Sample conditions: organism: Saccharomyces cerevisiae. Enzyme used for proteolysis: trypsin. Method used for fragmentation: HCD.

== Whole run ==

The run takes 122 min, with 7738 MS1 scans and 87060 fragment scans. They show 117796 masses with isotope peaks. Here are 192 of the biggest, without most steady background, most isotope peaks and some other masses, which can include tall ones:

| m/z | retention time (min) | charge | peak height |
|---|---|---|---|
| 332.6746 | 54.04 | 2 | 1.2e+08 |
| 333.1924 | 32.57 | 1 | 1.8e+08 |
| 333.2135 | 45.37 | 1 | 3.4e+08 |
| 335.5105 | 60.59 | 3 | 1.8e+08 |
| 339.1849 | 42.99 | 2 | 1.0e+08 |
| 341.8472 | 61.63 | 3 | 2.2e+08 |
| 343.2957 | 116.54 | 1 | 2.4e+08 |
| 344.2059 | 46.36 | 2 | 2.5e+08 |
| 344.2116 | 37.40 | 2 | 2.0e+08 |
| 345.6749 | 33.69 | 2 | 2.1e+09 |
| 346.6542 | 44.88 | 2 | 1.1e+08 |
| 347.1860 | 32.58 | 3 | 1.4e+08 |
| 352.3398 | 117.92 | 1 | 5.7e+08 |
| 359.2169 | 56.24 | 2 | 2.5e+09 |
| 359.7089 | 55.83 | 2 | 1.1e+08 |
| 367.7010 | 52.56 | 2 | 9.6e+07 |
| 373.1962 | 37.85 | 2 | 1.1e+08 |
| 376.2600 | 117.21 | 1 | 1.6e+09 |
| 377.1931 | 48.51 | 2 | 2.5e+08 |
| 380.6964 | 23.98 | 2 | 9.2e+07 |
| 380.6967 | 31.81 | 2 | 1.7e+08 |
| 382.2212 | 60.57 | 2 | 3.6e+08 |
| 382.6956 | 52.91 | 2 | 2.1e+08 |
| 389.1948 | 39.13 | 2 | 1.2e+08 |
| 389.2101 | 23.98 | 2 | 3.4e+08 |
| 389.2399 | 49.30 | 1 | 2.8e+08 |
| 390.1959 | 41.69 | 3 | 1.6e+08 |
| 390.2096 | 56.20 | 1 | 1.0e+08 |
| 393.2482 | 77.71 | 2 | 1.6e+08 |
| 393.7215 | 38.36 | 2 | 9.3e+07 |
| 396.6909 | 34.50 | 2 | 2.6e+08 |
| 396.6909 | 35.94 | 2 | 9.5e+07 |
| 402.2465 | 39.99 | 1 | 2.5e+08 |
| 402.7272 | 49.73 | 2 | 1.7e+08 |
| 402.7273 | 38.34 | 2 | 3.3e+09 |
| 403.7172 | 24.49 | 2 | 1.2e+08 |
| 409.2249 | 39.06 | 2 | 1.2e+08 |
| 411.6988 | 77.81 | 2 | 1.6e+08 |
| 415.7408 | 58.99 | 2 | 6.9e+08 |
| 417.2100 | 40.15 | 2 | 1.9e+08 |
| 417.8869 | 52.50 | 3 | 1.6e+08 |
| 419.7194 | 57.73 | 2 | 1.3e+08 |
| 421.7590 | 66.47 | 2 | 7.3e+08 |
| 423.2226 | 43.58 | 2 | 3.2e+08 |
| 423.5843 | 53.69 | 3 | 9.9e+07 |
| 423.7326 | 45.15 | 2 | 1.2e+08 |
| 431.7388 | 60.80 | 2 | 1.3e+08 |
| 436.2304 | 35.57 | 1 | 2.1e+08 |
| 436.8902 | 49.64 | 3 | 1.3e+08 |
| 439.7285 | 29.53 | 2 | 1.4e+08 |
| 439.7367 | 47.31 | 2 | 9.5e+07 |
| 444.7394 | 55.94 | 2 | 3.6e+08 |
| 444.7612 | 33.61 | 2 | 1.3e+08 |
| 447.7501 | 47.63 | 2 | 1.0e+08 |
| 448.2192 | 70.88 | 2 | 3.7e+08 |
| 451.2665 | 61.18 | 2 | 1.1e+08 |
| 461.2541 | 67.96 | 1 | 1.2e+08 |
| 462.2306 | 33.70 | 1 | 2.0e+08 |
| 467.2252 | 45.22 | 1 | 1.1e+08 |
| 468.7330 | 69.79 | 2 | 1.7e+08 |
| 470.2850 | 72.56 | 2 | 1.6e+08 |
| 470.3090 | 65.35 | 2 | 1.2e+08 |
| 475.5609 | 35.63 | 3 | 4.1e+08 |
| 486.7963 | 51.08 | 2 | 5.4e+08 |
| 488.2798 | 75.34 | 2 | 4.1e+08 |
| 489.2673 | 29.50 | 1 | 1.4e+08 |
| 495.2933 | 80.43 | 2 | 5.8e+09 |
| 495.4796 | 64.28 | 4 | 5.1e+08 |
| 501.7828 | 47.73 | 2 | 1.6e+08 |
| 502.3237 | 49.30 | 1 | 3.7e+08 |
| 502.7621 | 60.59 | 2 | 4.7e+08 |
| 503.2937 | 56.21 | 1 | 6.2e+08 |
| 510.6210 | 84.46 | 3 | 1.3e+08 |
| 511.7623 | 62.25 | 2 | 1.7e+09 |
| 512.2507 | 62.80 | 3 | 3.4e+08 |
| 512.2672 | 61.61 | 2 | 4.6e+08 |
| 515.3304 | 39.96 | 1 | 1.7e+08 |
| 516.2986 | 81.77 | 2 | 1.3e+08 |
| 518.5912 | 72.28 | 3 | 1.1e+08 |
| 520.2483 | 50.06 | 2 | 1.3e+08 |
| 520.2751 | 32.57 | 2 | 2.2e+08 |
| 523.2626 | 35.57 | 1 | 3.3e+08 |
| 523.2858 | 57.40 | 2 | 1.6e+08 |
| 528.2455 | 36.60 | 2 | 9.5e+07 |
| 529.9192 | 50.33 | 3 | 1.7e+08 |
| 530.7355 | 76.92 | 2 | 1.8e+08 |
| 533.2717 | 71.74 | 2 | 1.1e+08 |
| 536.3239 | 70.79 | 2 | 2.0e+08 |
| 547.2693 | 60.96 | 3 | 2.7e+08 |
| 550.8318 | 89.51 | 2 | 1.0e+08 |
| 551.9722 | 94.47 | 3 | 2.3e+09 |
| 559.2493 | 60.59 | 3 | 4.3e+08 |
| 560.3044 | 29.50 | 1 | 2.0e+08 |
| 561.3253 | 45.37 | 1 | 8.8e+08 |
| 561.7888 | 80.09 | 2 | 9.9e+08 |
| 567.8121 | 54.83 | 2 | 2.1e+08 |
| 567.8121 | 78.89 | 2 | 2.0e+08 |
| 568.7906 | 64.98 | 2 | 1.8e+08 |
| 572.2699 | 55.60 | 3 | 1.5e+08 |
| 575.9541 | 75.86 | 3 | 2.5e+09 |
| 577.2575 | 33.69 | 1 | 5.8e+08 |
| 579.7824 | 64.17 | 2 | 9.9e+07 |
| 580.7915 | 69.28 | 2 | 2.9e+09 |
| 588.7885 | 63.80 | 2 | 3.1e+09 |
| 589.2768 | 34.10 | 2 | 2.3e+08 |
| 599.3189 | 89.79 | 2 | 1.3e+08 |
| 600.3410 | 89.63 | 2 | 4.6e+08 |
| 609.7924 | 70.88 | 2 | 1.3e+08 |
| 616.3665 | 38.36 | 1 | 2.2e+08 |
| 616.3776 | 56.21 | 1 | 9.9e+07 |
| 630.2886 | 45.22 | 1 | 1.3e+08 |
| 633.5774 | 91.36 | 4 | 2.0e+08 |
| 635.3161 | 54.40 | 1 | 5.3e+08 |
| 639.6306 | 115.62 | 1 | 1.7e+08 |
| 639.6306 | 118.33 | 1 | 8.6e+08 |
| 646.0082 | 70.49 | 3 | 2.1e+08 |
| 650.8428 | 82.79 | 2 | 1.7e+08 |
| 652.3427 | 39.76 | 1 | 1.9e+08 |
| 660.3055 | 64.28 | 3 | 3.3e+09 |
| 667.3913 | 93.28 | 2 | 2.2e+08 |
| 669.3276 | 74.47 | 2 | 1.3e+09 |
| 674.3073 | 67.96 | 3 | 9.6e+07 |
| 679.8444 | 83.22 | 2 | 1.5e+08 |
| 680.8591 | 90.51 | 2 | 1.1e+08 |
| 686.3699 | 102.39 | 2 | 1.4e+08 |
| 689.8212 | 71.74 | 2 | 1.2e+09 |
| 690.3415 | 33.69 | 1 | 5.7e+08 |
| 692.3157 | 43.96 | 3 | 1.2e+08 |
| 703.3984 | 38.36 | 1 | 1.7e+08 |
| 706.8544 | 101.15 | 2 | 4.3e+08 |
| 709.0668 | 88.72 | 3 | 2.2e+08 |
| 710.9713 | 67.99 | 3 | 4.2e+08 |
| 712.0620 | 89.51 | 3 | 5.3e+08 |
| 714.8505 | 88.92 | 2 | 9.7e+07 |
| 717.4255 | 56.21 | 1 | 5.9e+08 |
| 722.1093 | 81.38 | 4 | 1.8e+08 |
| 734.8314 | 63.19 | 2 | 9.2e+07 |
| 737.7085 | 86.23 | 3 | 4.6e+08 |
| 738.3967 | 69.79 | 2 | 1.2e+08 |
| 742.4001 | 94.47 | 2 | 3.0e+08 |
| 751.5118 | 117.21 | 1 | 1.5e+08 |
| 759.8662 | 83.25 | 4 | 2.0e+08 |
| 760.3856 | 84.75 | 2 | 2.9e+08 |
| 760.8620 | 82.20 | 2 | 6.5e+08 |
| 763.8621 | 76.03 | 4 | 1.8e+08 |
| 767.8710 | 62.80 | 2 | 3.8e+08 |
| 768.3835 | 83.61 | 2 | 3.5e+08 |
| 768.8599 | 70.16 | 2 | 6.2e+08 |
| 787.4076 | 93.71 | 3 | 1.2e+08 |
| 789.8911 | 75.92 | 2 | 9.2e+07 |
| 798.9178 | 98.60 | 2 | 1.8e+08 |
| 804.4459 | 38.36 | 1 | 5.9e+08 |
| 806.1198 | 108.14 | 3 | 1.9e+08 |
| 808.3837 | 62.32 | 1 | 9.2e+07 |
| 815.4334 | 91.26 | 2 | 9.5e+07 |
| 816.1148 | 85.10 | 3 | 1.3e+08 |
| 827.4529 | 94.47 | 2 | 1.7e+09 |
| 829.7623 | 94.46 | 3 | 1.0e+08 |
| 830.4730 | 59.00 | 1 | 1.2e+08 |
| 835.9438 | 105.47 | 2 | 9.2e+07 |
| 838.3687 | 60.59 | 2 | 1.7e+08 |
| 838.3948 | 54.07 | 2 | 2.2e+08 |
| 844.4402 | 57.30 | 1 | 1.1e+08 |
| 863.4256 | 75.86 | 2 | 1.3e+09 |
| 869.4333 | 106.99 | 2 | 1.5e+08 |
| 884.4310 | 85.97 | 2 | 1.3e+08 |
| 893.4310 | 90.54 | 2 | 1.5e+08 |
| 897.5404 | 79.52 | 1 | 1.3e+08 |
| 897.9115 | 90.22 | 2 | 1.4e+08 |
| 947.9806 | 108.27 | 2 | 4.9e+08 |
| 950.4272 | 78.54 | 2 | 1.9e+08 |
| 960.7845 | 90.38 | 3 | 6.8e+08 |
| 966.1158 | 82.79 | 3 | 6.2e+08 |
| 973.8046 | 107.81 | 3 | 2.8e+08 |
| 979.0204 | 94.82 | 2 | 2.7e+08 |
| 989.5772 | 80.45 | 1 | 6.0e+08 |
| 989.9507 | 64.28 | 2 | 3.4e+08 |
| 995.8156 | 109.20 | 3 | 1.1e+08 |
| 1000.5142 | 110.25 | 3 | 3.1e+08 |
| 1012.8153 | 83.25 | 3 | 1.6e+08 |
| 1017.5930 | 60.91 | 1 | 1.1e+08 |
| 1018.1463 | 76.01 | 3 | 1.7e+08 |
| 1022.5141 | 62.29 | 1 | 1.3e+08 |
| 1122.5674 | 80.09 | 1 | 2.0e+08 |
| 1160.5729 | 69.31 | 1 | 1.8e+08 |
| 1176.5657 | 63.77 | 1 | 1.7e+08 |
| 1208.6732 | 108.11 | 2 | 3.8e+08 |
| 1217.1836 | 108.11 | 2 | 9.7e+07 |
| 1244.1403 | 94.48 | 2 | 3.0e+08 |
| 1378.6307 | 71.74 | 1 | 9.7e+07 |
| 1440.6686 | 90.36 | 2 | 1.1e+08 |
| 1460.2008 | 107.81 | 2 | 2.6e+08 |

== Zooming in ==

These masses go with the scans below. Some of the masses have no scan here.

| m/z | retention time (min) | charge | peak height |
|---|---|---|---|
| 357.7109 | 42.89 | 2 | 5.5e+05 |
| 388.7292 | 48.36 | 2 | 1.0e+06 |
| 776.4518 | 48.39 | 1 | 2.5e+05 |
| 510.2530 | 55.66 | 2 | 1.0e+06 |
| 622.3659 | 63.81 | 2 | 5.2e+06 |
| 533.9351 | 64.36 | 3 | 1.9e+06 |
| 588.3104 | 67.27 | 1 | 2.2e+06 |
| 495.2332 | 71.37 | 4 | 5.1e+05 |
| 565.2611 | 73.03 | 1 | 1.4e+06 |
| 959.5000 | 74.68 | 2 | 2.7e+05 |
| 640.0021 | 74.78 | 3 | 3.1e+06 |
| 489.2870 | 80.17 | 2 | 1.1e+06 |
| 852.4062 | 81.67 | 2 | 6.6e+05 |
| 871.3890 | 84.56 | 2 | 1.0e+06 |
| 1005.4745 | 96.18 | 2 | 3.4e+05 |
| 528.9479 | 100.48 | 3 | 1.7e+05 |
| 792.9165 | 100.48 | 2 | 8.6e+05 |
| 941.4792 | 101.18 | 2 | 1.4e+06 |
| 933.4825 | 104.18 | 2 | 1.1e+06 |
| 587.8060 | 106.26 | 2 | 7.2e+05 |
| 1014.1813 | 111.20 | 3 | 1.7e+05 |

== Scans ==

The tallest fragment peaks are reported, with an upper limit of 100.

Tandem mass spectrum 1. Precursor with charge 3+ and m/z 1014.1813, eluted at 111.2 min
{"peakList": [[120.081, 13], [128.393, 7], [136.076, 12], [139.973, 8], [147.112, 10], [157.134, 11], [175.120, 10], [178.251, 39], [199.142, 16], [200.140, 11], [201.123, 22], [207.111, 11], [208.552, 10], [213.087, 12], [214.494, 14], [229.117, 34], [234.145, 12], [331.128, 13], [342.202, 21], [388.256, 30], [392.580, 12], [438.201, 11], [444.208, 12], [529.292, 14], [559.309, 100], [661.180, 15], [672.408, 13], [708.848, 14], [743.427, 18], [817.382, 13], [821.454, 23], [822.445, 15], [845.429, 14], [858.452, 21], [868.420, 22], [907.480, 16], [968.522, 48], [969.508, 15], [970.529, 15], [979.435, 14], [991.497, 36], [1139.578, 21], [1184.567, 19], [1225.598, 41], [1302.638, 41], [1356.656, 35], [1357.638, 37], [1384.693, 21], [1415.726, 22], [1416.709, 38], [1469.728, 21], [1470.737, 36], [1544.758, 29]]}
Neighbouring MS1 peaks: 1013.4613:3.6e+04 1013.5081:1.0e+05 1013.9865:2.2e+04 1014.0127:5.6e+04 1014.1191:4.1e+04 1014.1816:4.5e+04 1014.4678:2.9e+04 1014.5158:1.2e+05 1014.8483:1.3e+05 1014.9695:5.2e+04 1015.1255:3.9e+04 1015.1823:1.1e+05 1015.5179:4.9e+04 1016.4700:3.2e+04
First choice: EVIFNEIRDDAIELSNDVFGNYVIQK, probability 0.90
Assignments: imm(F) 120.081, imm(Y) 136.076, y1 147.112, a2 201.123, b2 229.117, b3 342.202, y3 388.256, ELSN internal 444.208, y7 821.454, b7 845.429, y8 968.522, b11 1302.638, b12 1415.726, b13 1544.758

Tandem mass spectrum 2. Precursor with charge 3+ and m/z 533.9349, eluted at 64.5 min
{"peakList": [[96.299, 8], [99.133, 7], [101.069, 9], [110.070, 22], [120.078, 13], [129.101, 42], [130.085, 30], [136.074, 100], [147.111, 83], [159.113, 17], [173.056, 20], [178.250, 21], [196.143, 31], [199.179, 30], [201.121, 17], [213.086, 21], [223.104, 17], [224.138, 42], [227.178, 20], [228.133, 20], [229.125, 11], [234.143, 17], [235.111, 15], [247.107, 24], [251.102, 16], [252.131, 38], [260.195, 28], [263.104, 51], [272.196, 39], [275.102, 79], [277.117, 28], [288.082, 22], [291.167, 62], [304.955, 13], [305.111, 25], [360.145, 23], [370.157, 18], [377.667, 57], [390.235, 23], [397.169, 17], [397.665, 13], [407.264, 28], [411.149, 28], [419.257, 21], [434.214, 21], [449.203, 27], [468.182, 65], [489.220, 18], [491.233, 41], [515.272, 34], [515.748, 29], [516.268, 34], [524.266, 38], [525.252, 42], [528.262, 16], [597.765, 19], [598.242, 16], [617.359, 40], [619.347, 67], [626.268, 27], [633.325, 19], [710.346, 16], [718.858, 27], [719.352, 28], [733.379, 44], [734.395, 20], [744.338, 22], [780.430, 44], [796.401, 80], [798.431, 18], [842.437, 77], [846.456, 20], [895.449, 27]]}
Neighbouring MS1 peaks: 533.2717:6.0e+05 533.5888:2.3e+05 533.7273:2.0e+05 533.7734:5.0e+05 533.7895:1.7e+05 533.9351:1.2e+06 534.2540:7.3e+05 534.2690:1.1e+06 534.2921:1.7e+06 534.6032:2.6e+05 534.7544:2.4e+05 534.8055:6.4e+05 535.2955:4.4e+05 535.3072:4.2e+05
First choice: YSHTHQLNPDFIK, probability 0.99
Assignments: imm(Q) 101.069, imm(H) 110.070, imm(F) 120.078, y1-H2O 129.101, y1-NH3 130.085, imm(Y) 136.074, y1 147.111, a2 223.104, b2 251.102, y2 260.195, b3-H2O 370.157, b6++ 377.667, y3-NH3 390.235, y3 407.264, b7++ 434.214, b8++ 491.233, p-NH3+++ 528.262, y5 619.347, b5 626.268, y12-NH3++ 710.346, y12++ 718.858, y6 733.379, y7 846.456
Looks chimeric with: DGDYNLVGSK [z=2] - b2 173.056, y2 234.143, b3 288.082, y3 291.167, y6 617.359, y8 895.449

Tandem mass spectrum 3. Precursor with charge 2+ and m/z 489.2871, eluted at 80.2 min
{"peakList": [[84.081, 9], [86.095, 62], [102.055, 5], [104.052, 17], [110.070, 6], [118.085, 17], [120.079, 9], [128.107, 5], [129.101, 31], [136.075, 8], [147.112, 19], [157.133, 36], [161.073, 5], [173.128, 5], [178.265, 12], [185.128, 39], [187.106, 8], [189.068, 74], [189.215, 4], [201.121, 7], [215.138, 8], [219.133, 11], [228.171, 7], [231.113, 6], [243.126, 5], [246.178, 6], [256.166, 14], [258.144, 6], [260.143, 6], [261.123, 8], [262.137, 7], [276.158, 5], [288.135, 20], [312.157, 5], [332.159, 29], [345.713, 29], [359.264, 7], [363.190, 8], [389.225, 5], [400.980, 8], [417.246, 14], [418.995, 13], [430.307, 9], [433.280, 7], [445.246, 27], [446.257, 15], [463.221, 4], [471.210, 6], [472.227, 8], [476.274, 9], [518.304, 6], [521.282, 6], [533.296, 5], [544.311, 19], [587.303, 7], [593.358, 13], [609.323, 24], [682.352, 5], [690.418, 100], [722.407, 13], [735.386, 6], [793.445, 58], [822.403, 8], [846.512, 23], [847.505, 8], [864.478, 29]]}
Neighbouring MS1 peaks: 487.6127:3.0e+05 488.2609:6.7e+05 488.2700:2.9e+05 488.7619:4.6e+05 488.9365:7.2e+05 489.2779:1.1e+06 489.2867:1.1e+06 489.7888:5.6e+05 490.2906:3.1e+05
First choice: LAALYGLEK, probability 0.99
Assignments: imm(K-NH3) 84.081, imm(L/I) 86.095, imm(E) 102.055, y1-H2O 129.101, imm(Y) 136.075, y1 147.112, a2 157.133, b2 185.128, a3 228.171, b3 256.166, y2-H2O 258.144, y2 276.158, y4 446.257, YGLE internal 463.221, y5 609.323, y6 722.407, y7 793.445, y8 864.478

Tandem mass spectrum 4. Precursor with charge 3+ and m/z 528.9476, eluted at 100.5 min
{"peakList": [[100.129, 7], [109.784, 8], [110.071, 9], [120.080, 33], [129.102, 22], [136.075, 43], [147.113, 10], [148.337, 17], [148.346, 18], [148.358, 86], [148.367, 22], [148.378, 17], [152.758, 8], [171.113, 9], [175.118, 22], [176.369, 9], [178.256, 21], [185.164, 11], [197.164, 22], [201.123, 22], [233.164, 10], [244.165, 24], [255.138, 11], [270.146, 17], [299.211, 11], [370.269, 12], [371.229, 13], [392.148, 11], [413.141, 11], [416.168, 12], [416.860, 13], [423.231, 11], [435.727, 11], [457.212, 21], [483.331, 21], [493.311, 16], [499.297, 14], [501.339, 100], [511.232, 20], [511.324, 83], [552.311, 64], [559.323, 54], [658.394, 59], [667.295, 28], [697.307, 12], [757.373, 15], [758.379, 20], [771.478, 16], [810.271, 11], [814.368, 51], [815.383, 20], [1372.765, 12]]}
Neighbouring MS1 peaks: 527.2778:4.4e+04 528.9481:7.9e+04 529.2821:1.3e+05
First choice: KPYAVVLFDEFEK, probability 0.99
Assignments: imm(F) 120.080, y1-H2O 129.102, imm(Y) 136.075, y1 147.113, FDE internal 392.148, b5 559.323, b6 658.394, y5 667.295, b7 771.478, y6 814.368

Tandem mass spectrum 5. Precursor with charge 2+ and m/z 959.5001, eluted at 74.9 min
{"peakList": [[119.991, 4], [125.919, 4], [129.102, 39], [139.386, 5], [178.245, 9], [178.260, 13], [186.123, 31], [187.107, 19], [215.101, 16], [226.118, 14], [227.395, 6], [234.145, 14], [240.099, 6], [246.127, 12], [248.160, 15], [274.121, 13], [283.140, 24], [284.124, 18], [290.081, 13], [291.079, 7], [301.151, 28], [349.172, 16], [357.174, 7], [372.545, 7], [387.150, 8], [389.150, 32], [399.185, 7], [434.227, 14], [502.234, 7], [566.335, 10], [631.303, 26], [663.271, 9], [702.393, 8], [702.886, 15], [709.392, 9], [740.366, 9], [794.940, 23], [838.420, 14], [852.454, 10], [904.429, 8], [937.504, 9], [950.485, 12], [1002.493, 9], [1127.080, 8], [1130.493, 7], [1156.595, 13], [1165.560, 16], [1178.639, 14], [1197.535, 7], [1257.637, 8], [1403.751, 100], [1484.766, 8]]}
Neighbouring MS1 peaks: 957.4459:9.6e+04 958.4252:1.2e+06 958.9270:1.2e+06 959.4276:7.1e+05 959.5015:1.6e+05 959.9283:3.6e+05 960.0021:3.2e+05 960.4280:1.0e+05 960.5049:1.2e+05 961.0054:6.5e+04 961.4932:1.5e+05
First choice: DVDGKPQIQVEFKGETK, probability 0.99
Assignments: y1-H2O 129.102, a2 187.107, b2 215.101, y2 248.160, DGK internal 301.151, QVE internal 357.174, b4 387.150, y4 434.227, y12++ 702.393, y6 709.392, b7 740.366, y14++ 794.940, y7 838.420, y15++ 852.454, y8 937.504, p-H2O++ 950.485, y10 1178.639, y12 1403.751, b13 1484.766

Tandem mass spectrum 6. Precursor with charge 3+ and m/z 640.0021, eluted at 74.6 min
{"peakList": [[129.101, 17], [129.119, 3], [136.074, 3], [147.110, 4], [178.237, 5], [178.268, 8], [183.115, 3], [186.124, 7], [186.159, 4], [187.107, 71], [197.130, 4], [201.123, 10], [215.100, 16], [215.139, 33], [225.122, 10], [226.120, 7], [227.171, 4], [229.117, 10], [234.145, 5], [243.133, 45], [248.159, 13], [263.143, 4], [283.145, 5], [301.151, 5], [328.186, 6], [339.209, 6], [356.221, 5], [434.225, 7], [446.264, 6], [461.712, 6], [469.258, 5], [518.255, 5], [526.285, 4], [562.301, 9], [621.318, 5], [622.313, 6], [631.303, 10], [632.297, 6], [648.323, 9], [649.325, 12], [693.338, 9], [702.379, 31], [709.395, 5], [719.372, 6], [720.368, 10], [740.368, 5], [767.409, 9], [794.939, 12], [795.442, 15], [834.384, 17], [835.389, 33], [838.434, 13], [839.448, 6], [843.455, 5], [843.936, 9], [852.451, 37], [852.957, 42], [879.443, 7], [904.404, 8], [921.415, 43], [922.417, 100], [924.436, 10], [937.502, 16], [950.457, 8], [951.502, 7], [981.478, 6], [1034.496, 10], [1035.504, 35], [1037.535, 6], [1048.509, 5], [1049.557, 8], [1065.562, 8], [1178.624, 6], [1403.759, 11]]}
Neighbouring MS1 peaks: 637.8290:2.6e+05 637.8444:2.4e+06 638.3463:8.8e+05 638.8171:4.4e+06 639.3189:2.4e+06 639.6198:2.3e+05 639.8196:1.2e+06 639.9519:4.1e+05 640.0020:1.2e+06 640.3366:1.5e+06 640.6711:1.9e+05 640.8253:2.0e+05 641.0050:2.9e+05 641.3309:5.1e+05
Same neutral mass as scan 5, in a different charge state and at about the same time. The peaks in common include scan 5's y6, y7, y8, y10, y12, y12++, y14++ and y15++.
First choice: DVDGKPQIQVEFKGETK, probability 0.99
Assignments: y1-H2O 129.101, y1 147.110, a2 187.107, b2 215.100, y2 248.159, DGK internal 301.151, y4 434.225, y8++ 469.258, y12++ 702.379, y6 709.395, b7 740.368, y14++ 794.939, y14++ iso1 795.442, y7 838.434, y15-H2O++ 843.455, y15-NH3++ 843.936, y15++ 852.451, y15++ iso1 852.957, y8 937.502, y9 1065.562, y10 1178.624, y12 1403.759

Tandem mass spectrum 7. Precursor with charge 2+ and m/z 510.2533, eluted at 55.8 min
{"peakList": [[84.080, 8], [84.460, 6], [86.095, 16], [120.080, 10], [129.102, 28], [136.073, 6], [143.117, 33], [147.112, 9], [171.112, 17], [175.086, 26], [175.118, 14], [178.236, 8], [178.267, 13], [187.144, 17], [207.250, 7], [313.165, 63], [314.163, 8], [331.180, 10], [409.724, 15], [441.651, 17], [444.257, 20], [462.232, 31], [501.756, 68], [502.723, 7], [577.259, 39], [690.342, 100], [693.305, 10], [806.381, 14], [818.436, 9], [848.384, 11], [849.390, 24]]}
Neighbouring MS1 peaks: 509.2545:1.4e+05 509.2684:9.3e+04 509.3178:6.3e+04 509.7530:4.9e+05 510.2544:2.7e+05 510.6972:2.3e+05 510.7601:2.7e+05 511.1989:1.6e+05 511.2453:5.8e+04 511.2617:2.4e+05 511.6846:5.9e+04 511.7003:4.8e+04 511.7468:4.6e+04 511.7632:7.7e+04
First choice: no reliable match

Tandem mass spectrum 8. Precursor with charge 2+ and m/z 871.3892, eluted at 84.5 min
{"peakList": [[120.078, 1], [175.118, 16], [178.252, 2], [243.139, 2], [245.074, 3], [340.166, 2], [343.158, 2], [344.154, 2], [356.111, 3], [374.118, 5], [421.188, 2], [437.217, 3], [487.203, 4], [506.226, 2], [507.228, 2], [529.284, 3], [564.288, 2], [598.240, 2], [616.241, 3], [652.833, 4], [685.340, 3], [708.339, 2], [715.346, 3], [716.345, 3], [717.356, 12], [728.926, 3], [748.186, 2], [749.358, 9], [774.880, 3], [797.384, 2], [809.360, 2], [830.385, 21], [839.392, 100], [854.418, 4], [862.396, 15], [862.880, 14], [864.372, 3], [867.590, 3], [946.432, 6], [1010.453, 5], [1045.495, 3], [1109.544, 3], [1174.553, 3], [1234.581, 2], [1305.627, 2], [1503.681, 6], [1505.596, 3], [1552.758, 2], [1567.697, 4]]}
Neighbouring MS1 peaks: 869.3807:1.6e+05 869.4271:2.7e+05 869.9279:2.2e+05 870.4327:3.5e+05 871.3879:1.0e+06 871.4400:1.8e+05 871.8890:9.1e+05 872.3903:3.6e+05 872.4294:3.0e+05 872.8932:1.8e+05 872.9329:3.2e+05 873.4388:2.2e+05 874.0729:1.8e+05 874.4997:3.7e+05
First choice: EDELEVTEGM[Oxidation]RFDR, probability 0.99
Assignments: imm(F) 120.078, y1 175.118, b2 245.074, b3-H2O 356.111, b3 374.118, y3 437.217, b4 487.203, b5-H2O 598.240, b5 616.241, y12-CH4SO++ 717.356, y12++ 749.358, y6 797.384, p-CH4SO++ 839.392, p-H2O++ 862.396, p-NH3++ 862.880, y8-NH3 1010.453

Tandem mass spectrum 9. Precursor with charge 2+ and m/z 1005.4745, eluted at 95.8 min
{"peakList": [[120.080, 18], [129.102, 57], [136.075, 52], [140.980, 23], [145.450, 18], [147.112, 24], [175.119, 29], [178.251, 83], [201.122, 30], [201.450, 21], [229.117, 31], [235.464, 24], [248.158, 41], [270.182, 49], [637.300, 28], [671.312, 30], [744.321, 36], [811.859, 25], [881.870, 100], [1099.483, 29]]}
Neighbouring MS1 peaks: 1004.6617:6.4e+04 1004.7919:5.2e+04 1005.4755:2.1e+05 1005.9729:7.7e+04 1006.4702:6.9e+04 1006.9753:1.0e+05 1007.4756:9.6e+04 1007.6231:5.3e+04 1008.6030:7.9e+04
First choice: no reliable match

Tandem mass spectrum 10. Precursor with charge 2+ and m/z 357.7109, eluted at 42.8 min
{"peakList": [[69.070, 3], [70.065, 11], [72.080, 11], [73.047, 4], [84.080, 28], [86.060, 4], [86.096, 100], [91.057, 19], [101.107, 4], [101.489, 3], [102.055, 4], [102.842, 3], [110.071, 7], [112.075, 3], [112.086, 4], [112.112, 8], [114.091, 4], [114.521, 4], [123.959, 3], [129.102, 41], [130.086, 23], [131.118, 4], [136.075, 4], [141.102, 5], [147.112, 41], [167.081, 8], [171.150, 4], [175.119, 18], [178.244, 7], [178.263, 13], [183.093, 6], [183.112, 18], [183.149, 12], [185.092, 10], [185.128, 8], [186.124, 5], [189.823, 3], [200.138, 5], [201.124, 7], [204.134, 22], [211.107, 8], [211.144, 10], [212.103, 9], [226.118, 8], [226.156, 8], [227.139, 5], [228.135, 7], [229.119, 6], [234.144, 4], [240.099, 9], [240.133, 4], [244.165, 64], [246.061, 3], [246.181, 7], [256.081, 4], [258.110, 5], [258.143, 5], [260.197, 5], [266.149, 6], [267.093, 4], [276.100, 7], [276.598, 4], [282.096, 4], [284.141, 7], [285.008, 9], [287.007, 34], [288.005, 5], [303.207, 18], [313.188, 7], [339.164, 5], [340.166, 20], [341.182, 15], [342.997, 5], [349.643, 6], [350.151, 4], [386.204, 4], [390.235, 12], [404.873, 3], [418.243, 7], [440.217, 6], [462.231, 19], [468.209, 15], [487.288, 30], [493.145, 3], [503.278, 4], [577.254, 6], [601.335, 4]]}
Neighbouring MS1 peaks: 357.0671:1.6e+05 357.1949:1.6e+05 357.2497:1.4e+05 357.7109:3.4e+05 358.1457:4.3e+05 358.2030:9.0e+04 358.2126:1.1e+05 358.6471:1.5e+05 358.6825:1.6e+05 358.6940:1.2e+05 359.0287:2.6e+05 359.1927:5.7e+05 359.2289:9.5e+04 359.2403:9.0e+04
First choice: INPSVGK, probability 0.99
Assignments: imm(P) 70.065, imm(V) 72.080, imm(K-NH3) 84.080, imm(L/I) 86.096, imm(K) 101.107, y1-H2O 129.102, y1-NH3 130.086, y1 147.112, y2-H2O 186.124, a2 200.138, y2 204.134, b2-NH3 211.107, b2 228.135, y3 303.207, PSVG internal 341.182, y4 390.235, y5 487.288, y6 601.335

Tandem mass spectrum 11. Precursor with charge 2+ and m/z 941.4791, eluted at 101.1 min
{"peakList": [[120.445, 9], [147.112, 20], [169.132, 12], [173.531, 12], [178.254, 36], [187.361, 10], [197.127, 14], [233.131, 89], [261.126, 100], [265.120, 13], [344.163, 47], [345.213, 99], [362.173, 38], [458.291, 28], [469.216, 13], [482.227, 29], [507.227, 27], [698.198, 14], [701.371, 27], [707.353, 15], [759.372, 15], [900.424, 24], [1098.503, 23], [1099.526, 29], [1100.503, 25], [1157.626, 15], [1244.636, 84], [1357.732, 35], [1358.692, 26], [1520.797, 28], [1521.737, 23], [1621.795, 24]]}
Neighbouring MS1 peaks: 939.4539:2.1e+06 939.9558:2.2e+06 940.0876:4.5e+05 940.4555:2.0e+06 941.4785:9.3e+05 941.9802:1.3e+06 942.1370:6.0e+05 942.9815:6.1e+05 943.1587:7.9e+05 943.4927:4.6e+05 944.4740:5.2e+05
First choice: M[Oxidation]LTYISDDLLNEIPTK, probability 0.99
Assignments: y1 147.112, b2-CH4SO 197.127, a2 233.131, b2 261.126, TY internal 265.120, b3-H2O 344.163, y3 345.213, b3 362.173, y4 458.291, b4-H2O 507.227, y6 701.371, b6-H2O 707.353, y10 1157.626, y11 1244.636, y12 1357.732, y13 1520.797

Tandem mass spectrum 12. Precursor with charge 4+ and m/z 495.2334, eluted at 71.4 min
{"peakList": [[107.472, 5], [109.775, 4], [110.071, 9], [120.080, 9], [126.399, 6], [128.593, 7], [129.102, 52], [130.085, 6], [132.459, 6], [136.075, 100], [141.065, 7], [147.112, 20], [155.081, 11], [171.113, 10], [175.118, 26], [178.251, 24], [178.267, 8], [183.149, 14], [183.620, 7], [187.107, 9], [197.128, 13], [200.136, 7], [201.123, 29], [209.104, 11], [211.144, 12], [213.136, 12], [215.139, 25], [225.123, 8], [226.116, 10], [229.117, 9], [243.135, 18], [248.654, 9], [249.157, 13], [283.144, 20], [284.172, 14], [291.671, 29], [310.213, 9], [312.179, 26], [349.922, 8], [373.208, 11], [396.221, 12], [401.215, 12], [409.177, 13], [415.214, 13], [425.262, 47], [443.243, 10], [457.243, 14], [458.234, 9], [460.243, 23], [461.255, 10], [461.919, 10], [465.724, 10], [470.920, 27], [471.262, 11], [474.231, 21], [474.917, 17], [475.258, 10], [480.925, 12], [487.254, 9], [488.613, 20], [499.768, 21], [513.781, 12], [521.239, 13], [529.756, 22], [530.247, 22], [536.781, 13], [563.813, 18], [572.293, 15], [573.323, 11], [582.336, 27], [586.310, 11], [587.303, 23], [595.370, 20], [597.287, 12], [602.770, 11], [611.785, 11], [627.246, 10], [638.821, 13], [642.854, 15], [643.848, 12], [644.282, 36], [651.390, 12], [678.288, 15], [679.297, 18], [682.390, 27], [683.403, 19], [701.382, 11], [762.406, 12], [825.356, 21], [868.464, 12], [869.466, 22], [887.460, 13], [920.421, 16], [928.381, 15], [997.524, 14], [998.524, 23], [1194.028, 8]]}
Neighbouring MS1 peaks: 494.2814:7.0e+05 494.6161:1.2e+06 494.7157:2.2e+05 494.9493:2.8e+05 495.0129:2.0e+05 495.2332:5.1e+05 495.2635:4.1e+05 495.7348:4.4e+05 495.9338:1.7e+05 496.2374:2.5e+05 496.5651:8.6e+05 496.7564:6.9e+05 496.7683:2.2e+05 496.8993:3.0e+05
First choice: HASYKDDLQYINDMHK, probability 0.99
Assignments: imm(H) 110.071, y1-H2O 129.102, y1-NH3 130.085, imm(Y) 136.075, y1 147.112, b2 209.104, y2 284.172, b7++ 409.177, y3 415.214, b8++ 465.724, b9-NH3++ 521.239, b9++ 529.756, y4 530.247, y9-H2O++ 572.293, b5 587.303, b10-NH3++ 602.770, y5-NH3 627.246, y5 644.282, y7 920.421

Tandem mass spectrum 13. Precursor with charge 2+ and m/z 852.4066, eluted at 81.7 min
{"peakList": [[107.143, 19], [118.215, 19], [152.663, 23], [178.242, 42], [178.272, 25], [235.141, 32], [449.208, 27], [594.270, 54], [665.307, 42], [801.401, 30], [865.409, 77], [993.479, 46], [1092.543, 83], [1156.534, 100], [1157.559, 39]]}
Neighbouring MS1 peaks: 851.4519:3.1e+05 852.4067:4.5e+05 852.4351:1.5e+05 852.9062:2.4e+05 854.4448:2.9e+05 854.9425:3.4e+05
First choice: VYDGIYQSLAGQM[Oxidation]SR, probability 0.90
Assignments: a2 235.141, y5 594.270, y6 665.307, y8 865.409, y9 993.479, b10-H2O 1092.543, y10 1156.534

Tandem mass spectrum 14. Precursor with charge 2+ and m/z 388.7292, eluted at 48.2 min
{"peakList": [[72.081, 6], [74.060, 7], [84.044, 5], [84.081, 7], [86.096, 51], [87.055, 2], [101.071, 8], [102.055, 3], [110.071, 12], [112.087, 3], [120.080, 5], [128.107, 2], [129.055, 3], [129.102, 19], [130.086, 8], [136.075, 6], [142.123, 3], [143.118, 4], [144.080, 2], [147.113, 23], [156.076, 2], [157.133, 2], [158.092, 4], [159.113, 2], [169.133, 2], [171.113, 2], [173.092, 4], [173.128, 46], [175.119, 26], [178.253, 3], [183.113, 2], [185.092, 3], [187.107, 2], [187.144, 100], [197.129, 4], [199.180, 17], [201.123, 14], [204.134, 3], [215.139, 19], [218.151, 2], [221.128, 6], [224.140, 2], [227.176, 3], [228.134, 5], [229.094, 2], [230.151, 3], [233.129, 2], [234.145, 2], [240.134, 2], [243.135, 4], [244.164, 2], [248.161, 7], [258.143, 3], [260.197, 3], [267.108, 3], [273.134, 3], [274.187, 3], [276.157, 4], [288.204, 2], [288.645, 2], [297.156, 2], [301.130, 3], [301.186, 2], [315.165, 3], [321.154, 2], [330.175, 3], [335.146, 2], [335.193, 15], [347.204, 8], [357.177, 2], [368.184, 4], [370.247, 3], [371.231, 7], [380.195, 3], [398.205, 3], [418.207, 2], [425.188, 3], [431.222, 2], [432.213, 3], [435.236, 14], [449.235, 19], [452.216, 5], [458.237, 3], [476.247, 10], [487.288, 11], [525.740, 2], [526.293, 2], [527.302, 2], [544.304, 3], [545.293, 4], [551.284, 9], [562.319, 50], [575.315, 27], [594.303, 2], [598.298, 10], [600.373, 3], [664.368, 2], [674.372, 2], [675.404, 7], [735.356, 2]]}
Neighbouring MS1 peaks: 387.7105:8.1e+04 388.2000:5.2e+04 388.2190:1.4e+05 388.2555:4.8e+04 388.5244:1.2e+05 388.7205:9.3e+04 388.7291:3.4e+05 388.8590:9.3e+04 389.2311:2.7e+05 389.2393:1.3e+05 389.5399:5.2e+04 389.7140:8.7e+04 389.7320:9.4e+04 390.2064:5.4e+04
First choice: TLINSTK, probability 0.99
Assignments: a1 74.060, imm(K-NH3) 84.081, imm(L/I) 86.096, imm(N) 87.055, y1-H2O 129.102, y1-NH3 130.086, y1 147.113, a2 187.144, b2-H2O 197.129, LI-CO internal 199.180, b2 215.139, LI internal 227.176, IN internal 228.134, y2-H2O 230.151, y2 248.161, INS-H2O internal 297.156, INS internal 315.165, y3 335.193, y4-H2O 431.222, y4-NH3 432.213, y4 449.235, y5-H2O 544.304, y5-NH3 545.293, y5 562.319, y6 675.404

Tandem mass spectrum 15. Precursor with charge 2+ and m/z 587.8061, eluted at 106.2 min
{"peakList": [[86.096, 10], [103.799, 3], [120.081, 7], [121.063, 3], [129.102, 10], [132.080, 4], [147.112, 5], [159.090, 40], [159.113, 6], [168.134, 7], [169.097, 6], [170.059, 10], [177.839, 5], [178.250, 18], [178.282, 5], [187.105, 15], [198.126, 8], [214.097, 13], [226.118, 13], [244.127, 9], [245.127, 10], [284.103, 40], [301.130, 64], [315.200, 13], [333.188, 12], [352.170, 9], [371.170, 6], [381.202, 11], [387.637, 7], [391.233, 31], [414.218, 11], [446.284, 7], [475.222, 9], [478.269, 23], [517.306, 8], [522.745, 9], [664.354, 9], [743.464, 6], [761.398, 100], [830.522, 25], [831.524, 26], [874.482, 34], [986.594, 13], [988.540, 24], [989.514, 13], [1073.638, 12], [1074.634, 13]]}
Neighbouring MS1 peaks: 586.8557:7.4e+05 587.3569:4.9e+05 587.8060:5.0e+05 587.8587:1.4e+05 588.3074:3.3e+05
First choice: WNLPWSPFK, probability 0.99
Assignments: imm(L/I) 86.096, imm(F) 120.081, y1-H2O 129.102, y1 147.112, imm(W) 159.090, PF internal 245.127, b2-NH3 284.103, b2 301.130, PWS internal 371.170, y6++ 381.202, y3 391.233, b3 414.218, y4 478.269, y5 664.354, y6 761.398, y7 874.482, y8 988.540

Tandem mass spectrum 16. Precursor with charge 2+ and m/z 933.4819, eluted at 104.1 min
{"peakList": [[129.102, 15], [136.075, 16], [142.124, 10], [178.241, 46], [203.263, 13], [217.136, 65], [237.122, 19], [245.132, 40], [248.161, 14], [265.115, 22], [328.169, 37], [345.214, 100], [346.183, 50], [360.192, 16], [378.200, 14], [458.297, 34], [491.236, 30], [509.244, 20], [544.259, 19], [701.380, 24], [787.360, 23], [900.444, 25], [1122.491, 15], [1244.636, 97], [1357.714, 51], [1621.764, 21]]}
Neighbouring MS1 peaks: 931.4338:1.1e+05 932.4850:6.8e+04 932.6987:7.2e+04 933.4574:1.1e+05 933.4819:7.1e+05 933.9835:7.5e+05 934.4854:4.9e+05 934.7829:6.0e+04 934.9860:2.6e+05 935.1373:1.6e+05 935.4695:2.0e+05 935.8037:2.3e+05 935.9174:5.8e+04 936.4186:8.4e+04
Against scan 11, the neutral mass is about 15.99 Da lighter. Shared peaks include that scan's y3, y4, y6, y11 and y12. Shifted by that mass: scan 11's b2 to 245.132, b3 to 346.183.
First choice: MLTYISDDLLNEIPTK, probability 0.99
Assignments: y1-H2O 129.102, imm(Y) 136.075, a2 217.136, b2 245.132, y2 248.161, b3-H2O 328.169, y3 345.214, b3 346.183, LTY-H2O internal 360.192, LTY internal 378.200, y4 458.297, b4-H2O 491.236, b4 509.244, y6 701.380, y11 1244.636, y12 1357.714

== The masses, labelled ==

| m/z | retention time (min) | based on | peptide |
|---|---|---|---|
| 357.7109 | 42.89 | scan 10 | INPSVGK |
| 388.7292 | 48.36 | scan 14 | TLINSTK |
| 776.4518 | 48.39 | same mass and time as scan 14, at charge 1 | TLINSTK |
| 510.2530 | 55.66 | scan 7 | no label |
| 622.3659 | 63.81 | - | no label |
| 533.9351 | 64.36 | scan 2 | YSHTHQLNPDFIK |
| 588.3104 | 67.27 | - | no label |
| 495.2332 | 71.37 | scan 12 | HASYKDDLQYINDMHK |
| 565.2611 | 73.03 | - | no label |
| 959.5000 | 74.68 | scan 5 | DVDGKPQIQVEFKGETK |
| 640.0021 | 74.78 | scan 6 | DVDGKPQIQVEFKGETK |
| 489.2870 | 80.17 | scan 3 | LAALYGLEK |
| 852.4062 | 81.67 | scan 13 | VYDGIYQSLAGQM[Oxidation]SR |
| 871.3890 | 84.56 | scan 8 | EDELEVTEGM[Oxidation]RFDR |
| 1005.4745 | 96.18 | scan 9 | no label |
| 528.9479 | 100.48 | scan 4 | KPYAVVLFDEFEK |
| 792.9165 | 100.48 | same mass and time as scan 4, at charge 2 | KPYAVVLFDEFEK |
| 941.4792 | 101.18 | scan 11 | M[Oxidation]LTYISDDLLNEIPTK |
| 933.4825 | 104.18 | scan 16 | MLTYISDDLLNEIPTK |
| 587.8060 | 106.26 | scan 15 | WNLPWSPFK |
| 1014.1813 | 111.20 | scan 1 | EVIFNEIRDDAIELSNDVFGNYVIQK |